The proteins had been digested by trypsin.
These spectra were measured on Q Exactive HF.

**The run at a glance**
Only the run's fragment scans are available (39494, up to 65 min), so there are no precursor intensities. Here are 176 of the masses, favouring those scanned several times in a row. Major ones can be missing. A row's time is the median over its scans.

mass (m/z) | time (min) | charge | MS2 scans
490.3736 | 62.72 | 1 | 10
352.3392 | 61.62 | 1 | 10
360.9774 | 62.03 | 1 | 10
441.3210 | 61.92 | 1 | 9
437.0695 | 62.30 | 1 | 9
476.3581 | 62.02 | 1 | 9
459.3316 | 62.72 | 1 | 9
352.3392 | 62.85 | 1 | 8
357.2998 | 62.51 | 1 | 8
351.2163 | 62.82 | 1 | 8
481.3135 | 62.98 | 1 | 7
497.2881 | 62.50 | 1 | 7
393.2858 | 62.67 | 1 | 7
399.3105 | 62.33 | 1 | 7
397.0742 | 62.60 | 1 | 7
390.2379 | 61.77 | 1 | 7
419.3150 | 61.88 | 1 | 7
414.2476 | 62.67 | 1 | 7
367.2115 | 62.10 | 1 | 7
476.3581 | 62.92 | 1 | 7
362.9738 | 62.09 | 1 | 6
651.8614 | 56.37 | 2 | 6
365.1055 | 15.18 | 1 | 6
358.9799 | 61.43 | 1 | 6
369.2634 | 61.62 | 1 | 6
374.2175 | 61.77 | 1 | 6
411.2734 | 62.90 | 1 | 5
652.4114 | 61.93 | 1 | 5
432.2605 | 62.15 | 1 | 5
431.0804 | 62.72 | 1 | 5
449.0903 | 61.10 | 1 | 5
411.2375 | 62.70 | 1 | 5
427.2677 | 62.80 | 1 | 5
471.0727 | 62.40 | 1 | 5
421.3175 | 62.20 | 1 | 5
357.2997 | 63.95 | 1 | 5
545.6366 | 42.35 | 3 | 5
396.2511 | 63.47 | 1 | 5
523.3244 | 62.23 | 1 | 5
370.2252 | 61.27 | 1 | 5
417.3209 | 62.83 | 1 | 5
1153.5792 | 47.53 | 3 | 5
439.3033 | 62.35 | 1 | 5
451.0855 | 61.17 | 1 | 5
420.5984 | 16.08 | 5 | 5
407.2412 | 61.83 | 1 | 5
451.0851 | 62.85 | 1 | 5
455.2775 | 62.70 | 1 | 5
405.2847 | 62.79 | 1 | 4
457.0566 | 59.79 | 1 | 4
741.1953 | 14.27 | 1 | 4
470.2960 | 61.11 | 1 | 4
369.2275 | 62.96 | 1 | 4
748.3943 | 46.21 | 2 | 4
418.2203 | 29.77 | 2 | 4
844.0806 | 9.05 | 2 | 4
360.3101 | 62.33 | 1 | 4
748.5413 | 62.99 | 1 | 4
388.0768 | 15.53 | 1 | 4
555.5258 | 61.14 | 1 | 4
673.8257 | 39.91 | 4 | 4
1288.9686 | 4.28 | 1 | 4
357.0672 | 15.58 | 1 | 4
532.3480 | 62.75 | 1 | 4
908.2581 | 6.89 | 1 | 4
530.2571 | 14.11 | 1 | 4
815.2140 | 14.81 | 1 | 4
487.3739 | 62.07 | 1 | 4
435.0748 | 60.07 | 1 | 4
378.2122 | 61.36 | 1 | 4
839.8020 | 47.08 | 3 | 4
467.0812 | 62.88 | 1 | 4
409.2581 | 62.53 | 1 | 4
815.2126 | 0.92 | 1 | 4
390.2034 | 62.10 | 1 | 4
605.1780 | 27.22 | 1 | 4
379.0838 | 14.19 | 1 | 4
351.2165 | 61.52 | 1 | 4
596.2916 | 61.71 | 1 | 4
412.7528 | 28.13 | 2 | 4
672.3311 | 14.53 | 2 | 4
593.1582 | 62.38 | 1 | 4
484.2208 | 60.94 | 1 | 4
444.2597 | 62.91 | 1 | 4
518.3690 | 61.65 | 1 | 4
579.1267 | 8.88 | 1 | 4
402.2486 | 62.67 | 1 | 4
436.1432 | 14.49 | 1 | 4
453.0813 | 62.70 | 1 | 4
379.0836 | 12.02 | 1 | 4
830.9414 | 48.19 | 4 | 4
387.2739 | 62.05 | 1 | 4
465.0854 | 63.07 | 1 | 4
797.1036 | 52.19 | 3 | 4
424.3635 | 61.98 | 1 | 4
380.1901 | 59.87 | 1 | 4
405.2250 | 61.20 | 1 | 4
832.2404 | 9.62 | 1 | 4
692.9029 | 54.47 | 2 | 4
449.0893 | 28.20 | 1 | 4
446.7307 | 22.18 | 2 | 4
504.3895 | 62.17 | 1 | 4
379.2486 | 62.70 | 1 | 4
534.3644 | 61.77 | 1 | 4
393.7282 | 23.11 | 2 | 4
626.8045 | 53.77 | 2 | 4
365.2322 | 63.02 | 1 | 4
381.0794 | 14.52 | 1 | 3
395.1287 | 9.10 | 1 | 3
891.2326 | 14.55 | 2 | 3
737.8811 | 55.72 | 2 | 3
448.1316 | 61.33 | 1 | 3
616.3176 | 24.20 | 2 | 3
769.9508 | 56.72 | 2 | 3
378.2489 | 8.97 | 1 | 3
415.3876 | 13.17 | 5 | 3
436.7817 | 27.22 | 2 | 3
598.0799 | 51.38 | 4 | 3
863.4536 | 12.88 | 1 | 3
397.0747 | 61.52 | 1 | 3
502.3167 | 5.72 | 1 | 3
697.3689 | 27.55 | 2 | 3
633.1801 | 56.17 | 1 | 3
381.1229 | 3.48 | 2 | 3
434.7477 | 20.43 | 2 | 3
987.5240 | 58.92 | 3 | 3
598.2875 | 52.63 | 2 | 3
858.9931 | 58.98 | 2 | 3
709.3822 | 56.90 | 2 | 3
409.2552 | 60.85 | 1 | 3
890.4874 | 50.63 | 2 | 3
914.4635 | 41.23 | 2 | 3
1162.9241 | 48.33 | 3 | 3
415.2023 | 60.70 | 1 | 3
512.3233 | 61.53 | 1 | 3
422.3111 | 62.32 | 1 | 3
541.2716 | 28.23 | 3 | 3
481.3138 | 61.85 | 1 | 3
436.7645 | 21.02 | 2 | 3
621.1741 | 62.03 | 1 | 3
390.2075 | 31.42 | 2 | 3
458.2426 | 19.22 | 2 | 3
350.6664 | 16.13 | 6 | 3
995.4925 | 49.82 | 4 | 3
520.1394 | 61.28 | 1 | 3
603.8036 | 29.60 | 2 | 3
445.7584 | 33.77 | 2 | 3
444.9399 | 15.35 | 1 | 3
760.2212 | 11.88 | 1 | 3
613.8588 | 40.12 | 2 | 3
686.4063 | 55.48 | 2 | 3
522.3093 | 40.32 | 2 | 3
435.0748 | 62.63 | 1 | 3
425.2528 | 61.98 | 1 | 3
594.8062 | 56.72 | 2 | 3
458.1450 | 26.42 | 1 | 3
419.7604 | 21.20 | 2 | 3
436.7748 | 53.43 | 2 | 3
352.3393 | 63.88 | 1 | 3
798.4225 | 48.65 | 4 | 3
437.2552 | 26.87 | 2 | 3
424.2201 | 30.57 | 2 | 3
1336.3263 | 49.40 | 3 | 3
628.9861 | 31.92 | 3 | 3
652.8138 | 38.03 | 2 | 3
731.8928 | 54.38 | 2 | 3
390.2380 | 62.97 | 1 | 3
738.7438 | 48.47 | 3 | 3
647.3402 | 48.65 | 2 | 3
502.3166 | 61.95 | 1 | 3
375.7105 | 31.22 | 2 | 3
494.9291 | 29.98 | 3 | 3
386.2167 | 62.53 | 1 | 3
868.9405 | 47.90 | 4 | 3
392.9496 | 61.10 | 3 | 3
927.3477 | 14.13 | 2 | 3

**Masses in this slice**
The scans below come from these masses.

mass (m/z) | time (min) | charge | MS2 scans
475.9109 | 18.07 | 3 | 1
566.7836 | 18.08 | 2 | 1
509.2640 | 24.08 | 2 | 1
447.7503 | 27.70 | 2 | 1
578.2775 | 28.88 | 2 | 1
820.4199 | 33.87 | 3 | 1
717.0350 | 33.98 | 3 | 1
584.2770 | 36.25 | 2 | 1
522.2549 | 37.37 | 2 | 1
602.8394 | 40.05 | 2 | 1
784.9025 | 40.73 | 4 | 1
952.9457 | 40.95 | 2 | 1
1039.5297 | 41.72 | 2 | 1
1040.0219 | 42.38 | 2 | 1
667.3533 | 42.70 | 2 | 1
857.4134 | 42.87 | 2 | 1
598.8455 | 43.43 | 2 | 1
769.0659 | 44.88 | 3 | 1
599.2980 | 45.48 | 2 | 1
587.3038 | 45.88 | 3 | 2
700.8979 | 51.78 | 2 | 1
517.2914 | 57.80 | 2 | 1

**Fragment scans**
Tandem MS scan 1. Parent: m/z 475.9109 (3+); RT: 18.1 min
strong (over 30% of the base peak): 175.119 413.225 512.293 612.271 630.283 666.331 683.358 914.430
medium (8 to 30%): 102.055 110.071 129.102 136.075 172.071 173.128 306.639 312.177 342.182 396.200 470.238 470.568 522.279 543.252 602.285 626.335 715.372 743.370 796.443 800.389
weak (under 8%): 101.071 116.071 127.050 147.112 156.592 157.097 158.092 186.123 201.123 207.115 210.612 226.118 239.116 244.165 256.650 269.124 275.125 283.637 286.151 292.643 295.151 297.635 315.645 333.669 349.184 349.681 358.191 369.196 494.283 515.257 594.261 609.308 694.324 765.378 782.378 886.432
Candidate sequences: {"ERQESLGNVTHR": 0.99}
Fragment matches: [(101.071, "immonium Q"), (102.055, "a1"), (110.071, "immonium H"), (156.592, "y2++"), (158.092, "y1-NH3"), (172.071, "internal GN"), (173.128, "internal SL-CO"), (175.119, "y1"), (201.123, "internal SL"), (207.115, "y3++"), (256.650, "y4++"), (269.124, "b2-NH3"), (286.151, "b2"), (295.151, "y2-NH3"), (306.639, "b5-H2O++"), (312.177, "y2"), (315.645, "b5++"), (333.669, "y6-NH3++"), (342.182, "y6++"), (396.200, "b3-H2O"), (413.225, "y3"), (470.238, "precursor-NH3+++"), (470.568, "precursor-NH3+++ isotope"), (494.283, "y4-H2O"), (512.293, "y4"), (515.257, "a4"), (543.252, "b4"), (602.285, "a5"), (609.308, "y5-NH3"), (612.271, "b5-H2O"), (626.335, "y5"), (630.283, "b5"), (666.331, "y6-NH3"), (683.358, "y6"), (715.372, "a6"), (743.370, "b6"), (782.378, "b7-H2O"), (796.443, "y7"), (800.389, "b7"), (886.432, "a8"), (914.430, "b8")]

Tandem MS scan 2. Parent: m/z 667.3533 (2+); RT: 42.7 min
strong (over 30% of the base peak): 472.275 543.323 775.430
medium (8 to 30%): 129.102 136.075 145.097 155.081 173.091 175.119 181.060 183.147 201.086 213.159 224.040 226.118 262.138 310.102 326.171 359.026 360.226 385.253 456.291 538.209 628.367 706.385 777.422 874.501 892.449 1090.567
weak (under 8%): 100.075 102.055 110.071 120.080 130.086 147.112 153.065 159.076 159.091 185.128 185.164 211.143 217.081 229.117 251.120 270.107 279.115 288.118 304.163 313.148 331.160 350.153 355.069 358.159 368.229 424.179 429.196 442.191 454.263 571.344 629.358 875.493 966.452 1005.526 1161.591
Candidate sequences: {"ATASEVFGVPLDK": 0.99}
Fragment matches: [(102.055, "immonium E"), (120.080, "immonium F"), (129.102, "y1-H2O"), (130.086, "y1-NH3"), (145.097, "a2"), (147.112, "y1"), (155.081, "b2-H2O"), (159.076, "internal AS"), (173.091, "b2"), (183.147, "internal PL-CO"), (211.143, "internal PL"), (217.081, "internal SE"), (226.118, "b3-H2O"), (229.117, "internal EV"), (262.138, "y2"), (270.107, "internal ASE-H2O"), (288.118, "internal ASE"), (304.163, "internal VFG"), (313.148, "b4-H2O"), (326.171, "internal PLD"), (331.160, "b4"), (442.191, "b5-H2O"), (454.263, "y4-H2O"), (472.275, "y4"), (571.344, "y5"), (628.367, "y6"), (775.430, "y7"), (874.501, "y8"), (1090.567, "y10")]

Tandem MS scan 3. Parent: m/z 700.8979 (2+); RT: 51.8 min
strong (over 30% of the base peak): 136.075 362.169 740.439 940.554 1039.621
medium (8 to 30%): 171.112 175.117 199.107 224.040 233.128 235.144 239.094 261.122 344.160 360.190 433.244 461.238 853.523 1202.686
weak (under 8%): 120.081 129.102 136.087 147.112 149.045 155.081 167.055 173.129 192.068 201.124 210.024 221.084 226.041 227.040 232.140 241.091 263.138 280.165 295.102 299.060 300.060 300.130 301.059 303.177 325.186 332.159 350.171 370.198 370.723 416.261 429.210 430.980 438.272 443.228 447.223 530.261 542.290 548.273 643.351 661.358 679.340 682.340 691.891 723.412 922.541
Candidate sequences: {"TPYVSLPNLLAGR": 0.99}
Fragment matches: [(136.075, "immonium Y"), (171.112, "a2"), (173.129, "internal SL-CO"), (175.117, "y1"), (199.107, "b2"), (201.124, "internal SL"), (232.140, "y2"), (233.128, "internal PY-CO"), (235.144, "internal YV-CO"), (261.122, "internal PY"), (263.138, "internal YV"), (303.177, "y3"), (325.186, "internal LPN"), (332.159, "internal YVS-H2O"), (344.160, "b3-H2O"), (350.171, "internal YVS"), (360.190, "internal PYV"), (362.169, "b3"), (370.723, "y7++"), (416.261, "y4"), (433.244, "a4"), (438.272, "internal LPNL"), (443.228, "b4-H2O"), (447.223, "internal PYVS"), (461.238, "b4"), (530.261, "b5-H2O"), (548.273, "b5"), (661.358, "b6"), (691.891, "precursor-H2O++"), (723.412, "y7-NH3"), (740.439, "y7"), (853.523, "y8"), (922.541, "y9-H2O"), (940.554, "y9"), (1039.621, "y10"), (1202.686, "y11")]

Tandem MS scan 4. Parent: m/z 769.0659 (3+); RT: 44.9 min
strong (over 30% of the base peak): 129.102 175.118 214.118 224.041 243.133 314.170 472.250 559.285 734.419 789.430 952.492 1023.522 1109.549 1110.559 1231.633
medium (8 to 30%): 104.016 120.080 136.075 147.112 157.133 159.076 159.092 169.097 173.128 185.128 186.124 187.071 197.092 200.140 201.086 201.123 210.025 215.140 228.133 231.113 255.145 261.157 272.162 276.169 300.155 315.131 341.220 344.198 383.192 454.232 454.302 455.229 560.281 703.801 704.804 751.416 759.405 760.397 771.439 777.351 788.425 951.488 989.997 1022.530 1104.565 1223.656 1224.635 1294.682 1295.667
Candidate sequences: {"VNISAGEQFKPDFLSISPNNK": 0.90}
Fragment matches: [(120.080, "immonium F"), (129.102, "y1-H2O"), (147.112, "y1"), (186.124, "a2"), (197.092, "b2-NH3"), (214.118, "b2"), (261.157, "y2"), (272.162, "internal ISA"), (315.131, "internal GEQ"), (455.229, "y4-NH3"), (472.250, "y4"), (559.285, "y5"), (759.405, "y7"), (989.997, "y18++"), (1231.633, "y11")]
Probable co-eluting peptide: IEAISAYGSQLLDR [z=2] - y1 175.118, b2 243.133, b3 314.170, y7 788.425, y8 951.488, y9 1022.530

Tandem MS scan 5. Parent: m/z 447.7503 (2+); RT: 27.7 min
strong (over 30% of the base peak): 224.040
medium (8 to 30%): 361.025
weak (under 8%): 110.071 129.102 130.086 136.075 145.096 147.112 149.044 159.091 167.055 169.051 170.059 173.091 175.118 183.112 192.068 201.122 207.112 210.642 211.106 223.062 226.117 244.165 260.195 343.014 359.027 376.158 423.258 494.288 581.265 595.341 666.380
Candidate sequences: {"EVATAYLK": 0.90}
Fragment matches: [(129.102, "y1-H2O"), (130.086, "y1-NH3"), (136.075, "immonium Y"), (147.112, "y1"), (201.122, "a2"), (211.106, "b2-H2O"), (260.195, "y2"), (423.258, "y3"), (595.341, "y5"), (666.380, "y6")]

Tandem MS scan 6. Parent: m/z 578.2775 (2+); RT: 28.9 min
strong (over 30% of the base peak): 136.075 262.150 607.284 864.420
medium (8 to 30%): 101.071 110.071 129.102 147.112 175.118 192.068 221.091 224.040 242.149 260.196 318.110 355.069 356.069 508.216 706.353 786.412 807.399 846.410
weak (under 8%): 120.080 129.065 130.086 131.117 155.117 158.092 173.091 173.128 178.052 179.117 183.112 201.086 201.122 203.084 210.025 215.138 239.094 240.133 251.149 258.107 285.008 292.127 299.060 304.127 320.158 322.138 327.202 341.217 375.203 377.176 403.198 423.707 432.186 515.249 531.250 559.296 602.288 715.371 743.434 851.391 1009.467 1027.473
Candidate sequences: {"GAYGTVVMDSR": 0.99}
Fragment matches: [(101.071, "a2"), (129.065, "b2"), (136.075, "immonium Y"), (158.092, "y1-NH3"), (173.128, "internal TV-CO"), (175.118, "y1"), (183.112, "internal TV-H2O"), (201.122, "internal TV"), (221.091, "internal YG"), (262.150, "y2"), (292.127, "b3"), (304.127, "internal YGT-H2O"), (322.138, "internal YGT"), (377.176, "y3"), (423.707, "y8-H2O++"), (432.186, "b5-H2O"), (508.216, "y4"), (531.250, "b6-H2O"), (607.284, "y5"), (706.353, "y6"), (807.399, "y7"), (846.410, "y8-H2O"), (864.420, "y8"), (1009.467, "y9-H2O")]

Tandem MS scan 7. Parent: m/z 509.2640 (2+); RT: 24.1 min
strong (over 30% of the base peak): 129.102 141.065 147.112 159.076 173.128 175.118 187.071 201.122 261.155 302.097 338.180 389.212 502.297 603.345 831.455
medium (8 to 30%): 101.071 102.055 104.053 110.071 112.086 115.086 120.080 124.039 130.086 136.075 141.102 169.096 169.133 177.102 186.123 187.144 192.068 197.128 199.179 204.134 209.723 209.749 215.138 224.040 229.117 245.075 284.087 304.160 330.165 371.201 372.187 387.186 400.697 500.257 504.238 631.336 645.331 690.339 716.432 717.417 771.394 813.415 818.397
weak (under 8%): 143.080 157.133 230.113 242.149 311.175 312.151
Candidate sequences: {"GEDITLQGGK": 0.99}
Fragment matches: [(101.071, "immonium Q"), (102.055, "immonium E"), (129.102, "y1-H2O"), (130.086, "y1-NH3"), (147.112, "y1"), (159.076, "a2"), (186.123, "y2-H2O"), (187.071, "b2"), (187.144, "internal IT-CO"), (197.128, "internal IT-H2O"), (201.122, "internal DI-CO"), (204.134, "y2"), (215.138, "internal IT"), (229.117, "internal DI"), (242.149, "internal LQ"), (245.075, "internal ED"), (261.155, "y3"), (284.087, "b3-H2O"), (302.097, "b3"), (330.165, "internal DIT"), (371.201, "y4-H2O"), (372.187, "y4-NH3"), (389.212, "y4"), (500.257, "precursor-H2O++"), (502.297, "y5"), (603.345, "y6"), (716.432, "y7"), (831.455, "y8")]

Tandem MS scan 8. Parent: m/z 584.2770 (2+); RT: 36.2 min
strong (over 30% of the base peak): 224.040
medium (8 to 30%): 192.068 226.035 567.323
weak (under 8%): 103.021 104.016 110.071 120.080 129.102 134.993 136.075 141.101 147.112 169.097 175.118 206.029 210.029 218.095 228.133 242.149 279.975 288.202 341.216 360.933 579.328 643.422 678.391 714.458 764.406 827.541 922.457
Candidate sequences: {"AC[+71.0371]DEVGFLSR": 0.90}
Fragment matches: [(120.080, "immonium F"), (175.118, "y1"), (218.095, "a2"), (579.328, "y5"), (678.391, "y6"), (922.457, "y8")]

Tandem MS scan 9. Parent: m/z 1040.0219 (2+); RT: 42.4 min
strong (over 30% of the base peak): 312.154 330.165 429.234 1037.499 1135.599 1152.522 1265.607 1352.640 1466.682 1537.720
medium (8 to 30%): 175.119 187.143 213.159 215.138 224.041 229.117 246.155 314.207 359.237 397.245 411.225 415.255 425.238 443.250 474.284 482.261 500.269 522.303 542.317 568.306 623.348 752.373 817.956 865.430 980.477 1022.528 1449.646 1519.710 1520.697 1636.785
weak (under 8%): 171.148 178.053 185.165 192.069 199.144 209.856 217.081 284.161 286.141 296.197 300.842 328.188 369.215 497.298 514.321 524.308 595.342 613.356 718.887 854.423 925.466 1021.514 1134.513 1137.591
Candidate sequences: {"IDTLVANSLN(deam)GNNETYLAR": 0.99}
Fragment matches: [(175.119, "y1"), (185.165, "internal LV-CO"), (187.143, "internal TL-CO"), (213.159, "internal LV"), (215.138, "internal TL"), (217.081, "internal DT"), (229.117, "b2"), (246.155, "y2"), (286.141, "internal LN(deam)G"), (296.197, "internal TLV-H2O"), (312.154, "b3-H2O"), (314.207, "internal TLV"), (330.165, "b3"), (359.237, "y3"), (415.255, "a4"), (425.238, "b4-H2O"), (429.234, "internal DTLV"), (443.250, "b4"), (514.321, "a5"), (522.303, "y4"), (524.308, "b5-H2O"), (542.317, "b5"), (595.342, "b6-H2O"), (613.356, "b6"), (623.348, "y5"), (980.477, "y8"), (1037.499, "y9"), (1134.513, "y10-H2O"), (1152.522, "y10"), (1265.607, "y11"), (1352.640, "y12"), (1449.646, "y13-NH3"), (1466.682, "y13"), (1519.710, "y14-H2O"), (1520.697, "y14-NH3"), (1537.720, "y14"), (1636.785, "y15")]

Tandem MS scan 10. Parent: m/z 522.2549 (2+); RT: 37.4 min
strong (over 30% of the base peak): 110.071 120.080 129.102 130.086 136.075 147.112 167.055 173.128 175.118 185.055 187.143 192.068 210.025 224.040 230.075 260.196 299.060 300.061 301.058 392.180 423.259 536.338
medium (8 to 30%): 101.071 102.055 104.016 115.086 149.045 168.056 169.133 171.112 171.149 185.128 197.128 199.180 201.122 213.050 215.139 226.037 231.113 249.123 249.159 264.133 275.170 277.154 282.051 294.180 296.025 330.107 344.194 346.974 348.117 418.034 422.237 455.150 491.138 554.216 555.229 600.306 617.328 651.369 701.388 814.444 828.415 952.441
Candidate sequences: {"DNYDIYLK": 0.99}
Fragment matches: [(129.102, "y1-H2O"), (130.086, "y1-NH3"), (136.075, "immonium Y"), (147.112, "y1"), (213.050, "b2-NH3"), (230.075, "b2"), (260.196, "y2"), (392.180, "internal YDI"), (423.259, "y3"), (491.138, "b4-NH3"), (536.338, "y4"), (651.369, "y5")]

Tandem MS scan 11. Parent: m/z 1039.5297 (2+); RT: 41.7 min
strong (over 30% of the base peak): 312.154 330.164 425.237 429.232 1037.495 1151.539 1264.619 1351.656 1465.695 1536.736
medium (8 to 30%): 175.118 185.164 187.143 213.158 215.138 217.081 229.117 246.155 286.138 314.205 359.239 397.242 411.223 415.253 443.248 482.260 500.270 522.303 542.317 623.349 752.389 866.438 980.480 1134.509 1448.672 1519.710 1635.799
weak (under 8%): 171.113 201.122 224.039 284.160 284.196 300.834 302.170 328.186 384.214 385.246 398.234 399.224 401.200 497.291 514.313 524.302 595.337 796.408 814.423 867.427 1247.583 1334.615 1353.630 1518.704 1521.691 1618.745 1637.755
Compared with scan 9, this peptide measures about 0.98 Da lighter. The peaks in common include scan 9's b5, y1, y2, y3, y4, y5, y8 and y9. Moved by the same mass: scan 9's y10 to 1151.539, y11 to 1264.619, y12 to 1351.656, y13 to 1465.695, y14 to 1536.736.
Candidate sequences: {"IDTLVANSLNGNNETYLAR": 0.99}
Fragment matches: [(171.113, "internal VA"), (175.118, "y1"), (185.164, "internal LV-CO"), (187.143, "internal TL-CO"), (201.122, "a2"), (213.158, "internal LV"), (215.138, "internal TL"), (217.081, "internal DT"), (229.117, "b2"), (246.155, "y2"), (284.196, "internal LVA"), (302.170, "a3"), (312.154, "b3-H2O"), (314.205, "internal TLV"), (330.164, "b3"), (359.239, "y3"), (385.246, "internal TLVA"), (415.253, "a4"), (425.237, "b4-H2O"), (429.232, "internal DTLV"), (443.248, "b4"), (522.303, "y4"), (524.302, "b5-H2O"), (542.317, "b5"), (595.337, "b6-H2O"), (623.349, "y5"), (752.389, "y6"), (796.408, "b8-H2O"), (814.423, "b8"), (866.438, "y7"), (980.480, "y8"), (1037.495, "y9"), (1134.509, "y10-NH3"), (1151.539, "y10"), (1247.583, "y11-NH3"), (1264.619, "y11"), (1334.615, "y12-NH3"), (1351.656, "y12"), (1448.672, "y13-NH3"), (1465.695, "y13"), (1519.710, "y14-NH3"), (1536.736, "y14"), (1635.799, "y15")]

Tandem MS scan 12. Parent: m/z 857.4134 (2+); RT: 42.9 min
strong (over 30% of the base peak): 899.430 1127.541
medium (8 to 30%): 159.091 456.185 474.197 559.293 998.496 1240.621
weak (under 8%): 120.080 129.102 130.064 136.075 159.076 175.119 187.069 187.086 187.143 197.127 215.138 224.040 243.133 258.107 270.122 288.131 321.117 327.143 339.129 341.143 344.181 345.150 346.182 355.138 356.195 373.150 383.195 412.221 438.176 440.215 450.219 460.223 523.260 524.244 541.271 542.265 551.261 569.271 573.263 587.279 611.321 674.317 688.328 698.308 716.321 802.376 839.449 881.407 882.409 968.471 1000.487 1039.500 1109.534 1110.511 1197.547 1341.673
Candidate sequences: {"EGWTIEVPQDVNGNR": 0.99}
Fragment matches: [(159.076, "a2"), (159.091, "immonium W"), (175.119, "y1"), (187.069, "b2"), (187.143, "internal TI-CO"), (197.127, "internal VP"), (215.138, "internal TI"), (243.133, "internal IE"), (270.122, "internal WT-H2O"), (288.131, "internal WT"), (341.143, "internal PQD"), (344.181, "internal TIE"), (345.150, "a3"), (346.182, "y3"), (355.138, "b3-H2O"), (373.150, "b3"), (440.215, "internal VPQD"), (450.219, "y8++"), (456.185, "b4-H2O"), (460.223, "y4"), (474.197, "b4"), (542.265, "y5-NH3"), (559.293, "y5"), (569.271, "b5-H2O"), (587.279, "b5"), (674.317, "y6"), (688.328, "a6"), (698.308, "b6-H2O"), (716.321, "b6"), (802.376, "y7"), (882.409, "y8-NH3"), (899.430, "y8"), (998.496, "y9"), (1109.534, "y10-H2O"), (1110.511, "y10-NH3"), (1127.541, "y10"), (1240.621, "y11"), (1341.673, "y12")]

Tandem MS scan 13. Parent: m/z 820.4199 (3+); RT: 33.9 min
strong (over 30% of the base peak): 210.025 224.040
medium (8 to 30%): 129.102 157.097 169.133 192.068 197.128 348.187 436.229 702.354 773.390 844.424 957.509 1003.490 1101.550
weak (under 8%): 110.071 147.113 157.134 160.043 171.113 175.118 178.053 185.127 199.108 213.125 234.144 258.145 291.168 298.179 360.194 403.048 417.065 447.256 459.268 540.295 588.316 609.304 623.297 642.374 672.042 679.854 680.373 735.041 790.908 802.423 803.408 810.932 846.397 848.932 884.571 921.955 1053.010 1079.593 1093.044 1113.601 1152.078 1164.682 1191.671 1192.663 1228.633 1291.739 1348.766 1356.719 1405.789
Candidate sequences: {"GVTPVYFDSHKDGVIAANEAVNR": 0.90}
Fragment matches: [(110.071, "immonium H"), (129.102, "a2"), (157.097, "b2"), (175.118, "y1"), (258.145, "b3"), (298.179, "internal VTP"), (360.194, "internal PVY"), (459.268, "y4"), (588.316, "y5"), (702.354, "y6"), (773.390, "y7"), (790.908, "y15++"), (844.424, "y8"), (921.955, "y17++"), (957.509, "y9"), (1003.490, "y18++"), (1053.010, "y19++"), (1093.044, "y20-NH3++"), (1101.550, "y20++"), (1113.601, "y11"), (1152.078, "y21++"), (1228.633, "y12"), (1356.719, "y13")]
Probable co-eluting peptide: ALGNPARPMVAIVGGSK [z=2] - y1 147.113, b2 185.127, y2 234.144, y3 291.168, y4 348.187, y5 447.256, b12 1191.671

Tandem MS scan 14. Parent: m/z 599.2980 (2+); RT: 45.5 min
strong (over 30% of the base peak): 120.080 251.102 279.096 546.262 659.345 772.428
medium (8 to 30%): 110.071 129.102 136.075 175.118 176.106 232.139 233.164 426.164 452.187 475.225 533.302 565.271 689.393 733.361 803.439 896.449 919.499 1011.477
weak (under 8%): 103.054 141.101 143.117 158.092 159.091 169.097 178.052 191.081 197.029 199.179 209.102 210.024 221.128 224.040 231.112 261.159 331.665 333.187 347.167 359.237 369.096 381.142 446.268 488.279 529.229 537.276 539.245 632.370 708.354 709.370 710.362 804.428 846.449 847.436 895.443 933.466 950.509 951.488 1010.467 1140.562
Candidate sequences: {"DYFLLAQDGR": 0.99}
Fragment matches: [(120.080, "immonium F"), (136.075, "immonium Y"), (158.092, "y1-NH3"), (175.118, "y1"), (232.139, "y2"), (233.164, "internal FL-CO"), (251.102, "a2"), (261.159, "internal FL"), (279.096, "b2"), (347.167, "y3"), (426.164, "b3"), (475.225, "y4"), (529.229, "y5-NH3"), (539.245, "b4"), (546.262, "y5"), (659.345, "y6"), (772.428, "y7"), (919.499, "y8")]

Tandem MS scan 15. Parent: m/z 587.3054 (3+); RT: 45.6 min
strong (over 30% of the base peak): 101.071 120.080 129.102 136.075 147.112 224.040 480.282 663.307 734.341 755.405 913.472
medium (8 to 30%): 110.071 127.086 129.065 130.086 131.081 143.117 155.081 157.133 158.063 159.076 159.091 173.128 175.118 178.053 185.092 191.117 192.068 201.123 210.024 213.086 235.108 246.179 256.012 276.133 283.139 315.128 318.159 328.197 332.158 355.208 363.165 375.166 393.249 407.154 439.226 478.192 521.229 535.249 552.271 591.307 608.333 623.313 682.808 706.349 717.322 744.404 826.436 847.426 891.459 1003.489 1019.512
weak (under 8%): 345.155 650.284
Candidate sequences: {"KQYDQAISAFQSFVK": 0.99}
Fragment matches: [(101.071, "immonium Q"), (120.080, "b2-H2O++"), (129.102, "y1-H2O"), (130.086, "y1-NH3"), (131.081, "internal SA-CO"), (136.075, "immonium Y"), (147.112, "y1"), (159.076, "internal SA"), (173.128, "internal IS-CO"), (201.123, "internal IS"), (235.108, "internal SF"), (246.179, "y2"), (276.133, "internal FQ"), (315.128, "internal DQA"), (332.158, "b5++"), (345.155, "internal FQS-H2O"), (363.165, "internal FQS"), (393.249, "y3"), (407.154, "internal QYD"), (478.192, "internal YDQA"), (480.282, "y4"), (535.249, "b4"), (591.307, "y5-NH3"), (608.333, "y5"), (663.307, "b5"), (706.349, "a6"), (717.322, "b6-NH3"), (734.341, "b6"), (755.405, "y6"), (826.436, "y7"), (847.426, "b7"), (913.472, "y8")]

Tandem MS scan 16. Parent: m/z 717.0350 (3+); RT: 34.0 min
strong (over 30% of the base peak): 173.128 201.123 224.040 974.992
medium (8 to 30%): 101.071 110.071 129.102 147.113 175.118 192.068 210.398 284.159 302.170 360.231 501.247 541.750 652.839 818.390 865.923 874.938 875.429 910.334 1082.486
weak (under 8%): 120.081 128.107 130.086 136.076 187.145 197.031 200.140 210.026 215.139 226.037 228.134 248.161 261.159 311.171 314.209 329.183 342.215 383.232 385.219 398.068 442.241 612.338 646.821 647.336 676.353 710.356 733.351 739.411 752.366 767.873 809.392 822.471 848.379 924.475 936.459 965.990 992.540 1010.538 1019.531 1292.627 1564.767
Candidate sequences: {"TVTVLTDDERPAVFYGHTK": 0.95, "TVTVITDDERPAVFYGHTK": 0.05}
The I/L forms fit the peaks equally well.
Fragment matches for the leading candidate: [(110.071, "immonium H"), (120.081, "immonium F"), (129.102, "y1-H2O"), (130.086, "y1-NH3"), (136.076, "immonium Y"), (147.113, "y1"), (173.128, "a2"), (187.145, "internal LT-CO"), (201.123, "b2"), (215.139, "internal LT"), (248.161, "y2"), (284.159, "b3-H2O"), (302.170, "b3"), (314.209, "internal TVL"), (383.232, "b4-H2O"), (385.219, "y3"), (442.241, "y4"), (652.839, "y11++"), (710.356, "y12++"), (752.366, "y6"), (767.873, "y13++"), (809.392, "y14-H2O++"), (818.390, "y14++"), (865.923, "y15-H2O++"), (874.938, "y15++"), (924.475, "y16++"), (965.990, "y17-H2O++"), (974.992, "y17++"), (1019.531, "y9")]

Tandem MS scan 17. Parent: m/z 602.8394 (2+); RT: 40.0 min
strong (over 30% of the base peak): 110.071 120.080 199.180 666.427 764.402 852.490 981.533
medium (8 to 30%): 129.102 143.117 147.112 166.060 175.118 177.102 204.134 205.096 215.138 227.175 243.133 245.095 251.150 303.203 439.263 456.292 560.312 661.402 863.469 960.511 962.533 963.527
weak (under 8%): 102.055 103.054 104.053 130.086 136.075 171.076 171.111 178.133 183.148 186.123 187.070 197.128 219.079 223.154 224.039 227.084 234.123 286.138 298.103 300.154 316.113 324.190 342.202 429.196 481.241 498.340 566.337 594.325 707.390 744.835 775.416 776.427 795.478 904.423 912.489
Candidate sequences: {"ELVVGFGTQVR": 0.99}
Fragment matches: [(102.055, "a1"), (120.080, "immonium F"), (175.118, "y1"), (215.138, "a2"), (243.133, "b2"), (324.190, "b3-H2O"), (342.202, "b3"), (560.312, "y5"), (594.325, "precursor-NH3++"), (764.402, "y7"), (863.469, "y8"), (962.533, "y9")]

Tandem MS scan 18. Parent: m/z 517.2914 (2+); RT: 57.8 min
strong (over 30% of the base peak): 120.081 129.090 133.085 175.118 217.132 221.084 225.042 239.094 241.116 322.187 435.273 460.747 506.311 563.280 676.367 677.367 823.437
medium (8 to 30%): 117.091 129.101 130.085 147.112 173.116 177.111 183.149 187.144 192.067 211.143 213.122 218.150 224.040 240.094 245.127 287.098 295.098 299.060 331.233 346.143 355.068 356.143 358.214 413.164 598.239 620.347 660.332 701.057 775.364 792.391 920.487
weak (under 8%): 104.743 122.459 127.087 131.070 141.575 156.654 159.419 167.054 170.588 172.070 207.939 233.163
Candidate sequences: {"LPFICELAK": 0.90}
Fragment matches: [(120.081, "immonium F"), (129.101, "y1-H2O"), (130.085, "y1-NH3"), (147.112, "y1"), (183.149, "a2"), (211.143, "b2"), (218.150, "y2"), (331.233, "y3"), (346.143, "internal ICE"), (358.214, "b3"), (460.747, "y8++"), (563.280, "y5"), (676.367, "y6"), (823.437, "y7"), (920.487, "y8")]

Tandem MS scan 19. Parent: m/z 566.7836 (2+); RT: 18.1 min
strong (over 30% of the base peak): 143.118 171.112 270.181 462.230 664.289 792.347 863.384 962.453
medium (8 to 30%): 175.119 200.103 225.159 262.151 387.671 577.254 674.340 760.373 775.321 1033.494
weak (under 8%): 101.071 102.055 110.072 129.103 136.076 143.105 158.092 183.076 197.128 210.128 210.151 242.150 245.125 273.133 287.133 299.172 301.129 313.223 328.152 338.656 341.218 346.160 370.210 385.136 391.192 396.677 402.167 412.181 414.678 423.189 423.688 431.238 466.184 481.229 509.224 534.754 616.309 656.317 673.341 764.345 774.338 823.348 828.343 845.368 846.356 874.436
Candidate sequences: {"VAVAQSDAESR": 0.99}
Fragment matches: [(101.071, "immonium Q"), (102.055, "immonium E"), (143.118, "a2"), (158.092, "y1-NH3"), (171.112, "b2"), (175.119, "y1"), (200.103, "internal AQ"), (242.150, "internal AVA"), (245.125, "y2-NH3"), (262.151, "y2"), (270.181, "b3"), (287.133, "internal AQS"), (299.172, "internal VAQ"), (313.223, "a4"), (341.218, "b4"), (370.210, "internal AVAQ"), (387.671, "y7-H2O++"), (391.192, "y3"), (396.677, "y7++"), (423.189, "y8-H2O++"), (462.230, "y4"), (577.254, "y5"), (664.289, "y6"), (774.338, "y7-H2O"), (775.321, "y7-NH3"), (792.347, "y7"), (845.368, "y8-H2O"), (846.356, "y8-NH3"), (863.384, "y8"), (962.453, "y9"), (1033.494, "y10")]

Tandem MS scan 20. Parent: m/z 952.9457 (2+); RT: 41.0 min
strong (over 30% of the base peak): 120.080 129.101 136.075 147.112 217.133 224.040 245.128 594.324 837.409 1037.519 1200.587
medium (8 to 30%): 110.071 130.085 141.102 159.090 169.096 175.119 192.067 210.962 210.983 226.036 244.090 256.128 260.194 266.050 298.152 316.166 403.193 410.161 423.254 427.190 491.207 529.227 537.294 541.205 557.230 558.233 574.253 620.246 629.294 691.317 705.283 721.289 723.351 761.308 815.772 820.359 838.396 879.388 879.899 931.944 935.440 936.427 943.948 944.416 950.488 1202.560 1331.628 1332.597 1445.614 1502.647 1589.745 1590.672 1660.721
Candidate sequences: {"FPASGNMYSINEGNYIK": 0.99}
Fragment matches: [(120.080, "immonium F"), (129.101, "y1-H2O"), (130.085, "y1-NH3"), (136.075, "immonium Y"), (141.102, "internal PA-CO"), (147.112, "y1"), (169.096, "internal PA"), (217.133, "a2"), (244.090, "internal NE"), (245.128, "b2"), (256.128, "internal PAS"), (260.194, "y2"), (298.152, "b3-H2O"), (316.166, "b3"), (403.193, "b4"), (423.254, "y3"), (427.190, "internal PASGN"), (537.294, "y4"), (557.230, "b6-NH3"), (558.233, "internal PASGNM"), (574.253, "b6"), (594.324, "y5"), (723.351, "y12++"), (837.409, "y7"), (943.948, "precursor-H2O++"), (944.416, "precursor-NH3++"), (950.488, "y8"), (1037.519, "y9"), (1200.587, "y10"), (1331.628, "y11"), (1589.745, "y14")]

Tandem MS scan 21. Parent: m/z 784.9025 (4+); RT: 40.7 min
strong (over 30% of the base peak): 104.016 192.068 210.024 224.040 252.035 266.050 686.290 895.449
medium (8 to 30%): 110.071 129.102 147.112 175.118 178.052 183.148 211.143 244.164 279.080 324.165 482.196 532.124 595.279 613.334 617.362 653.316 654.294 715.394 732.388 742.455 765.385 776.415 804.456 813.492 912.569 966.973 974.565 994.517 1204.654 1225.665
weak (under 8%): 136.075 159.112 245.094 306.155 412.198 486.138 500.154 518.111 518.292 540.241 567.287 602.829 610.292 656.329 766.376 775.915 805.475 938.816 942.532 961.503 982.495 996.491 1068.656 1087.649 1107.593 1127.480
Candidate sequences: {"SVHSFHSYFLRPGDSSKPIVYDVETLR": 0.90}
Fragment matches: [(110.071, "immonium H"), (136.075, "immonium Y"), (159.112, "a2"), (175.118, "y1"), (306.155, "b3-H2O"), (324.165, "b3"), (518.292, "y4"), (602.829, "y10++"), (617.362, "y5"), (732.388, "y6"), (895.449, "y7"), (966.973, "b17++"), (994.517, "y8"), (1107.593, "y9"), (1204.654, "y10")]

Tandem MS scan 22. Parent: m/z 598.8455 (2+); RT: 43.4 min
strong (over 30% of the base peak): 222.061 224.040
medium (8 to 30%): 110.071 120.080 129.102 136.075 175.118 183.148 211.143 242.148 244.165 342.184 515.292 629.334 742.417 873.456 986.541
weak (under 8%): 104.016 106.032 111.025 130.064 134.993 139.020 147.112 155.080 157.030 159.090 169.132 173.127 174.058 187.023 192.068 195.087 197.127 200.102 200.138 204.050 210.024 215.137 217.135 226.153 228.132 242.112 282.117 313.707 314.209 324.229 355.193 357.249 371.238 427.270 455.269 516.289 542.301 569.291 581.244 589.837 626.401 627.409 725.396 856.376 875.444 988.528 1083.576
Candidate sequences: {"LPLMINPVSGR": 0.99}
Fragment matches: [(175.118, "y1"), (183.148, "a2"), (211.143, "b2"), (324.229, "b3"), (342.184, "internal PLM"), (427.270, "a4"), (455.269, "b4"), (515.292, "y5"), (542.301, "y10++"), (589.837, "precursor-H2O++"), (629.334, "y6"), (725.396, "y7-NH3"), (742.417, "y7"), (873.456, "y8"), (986.541, "y9")]

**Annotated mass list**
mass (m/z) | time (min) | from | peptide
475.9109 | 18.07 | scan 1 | ERQESLGNVTHR
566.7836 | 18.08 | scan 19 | VAVAQSDAESR
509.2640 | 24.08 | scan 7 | GEDITLQGGK
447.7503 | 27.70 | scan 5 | EVATAYLK
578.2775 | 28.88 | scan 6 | GAYGTVVMDSR
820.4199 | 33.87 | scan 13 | GVTPVYFDSHKDGVIAANEAVNR
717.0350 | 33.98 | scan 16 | TVTVLTDDERPAVFYGHTK
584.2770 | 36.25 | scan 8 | AC[+71.0371]DEVGFLSR
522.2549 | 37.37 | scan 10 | DNYDIYLK
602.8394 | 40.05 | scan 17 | ELVVGFGTQVR
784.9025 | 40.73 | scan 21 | SVHSFHSYFLRPGDSSKPIVYDVETLR
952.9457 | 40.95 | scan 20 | FPASGNMYSINEGNYIK
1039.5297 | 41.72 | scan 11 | IDTLVANSLNGNNETYLAR
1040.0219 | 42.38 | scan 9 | IDTLVANSLN(deam)GNNETYLAR
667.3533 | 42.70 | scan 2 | ATASEVFGVPLDK
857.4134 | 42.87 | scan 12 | EGWTIEVPQDVNGNR
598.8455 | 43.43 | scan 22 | LPLMINPVSGR
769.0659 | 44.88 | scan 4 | VNISAGEQFKPDFLSISPNNK
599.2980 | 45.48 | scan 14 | DYFLLAQDGR
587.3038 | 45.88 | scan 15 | KQYDQAISAFQSFVK
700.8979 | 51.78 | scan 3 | TPYVSLPNLLAGR
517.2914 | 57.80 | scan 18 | LPFICELAK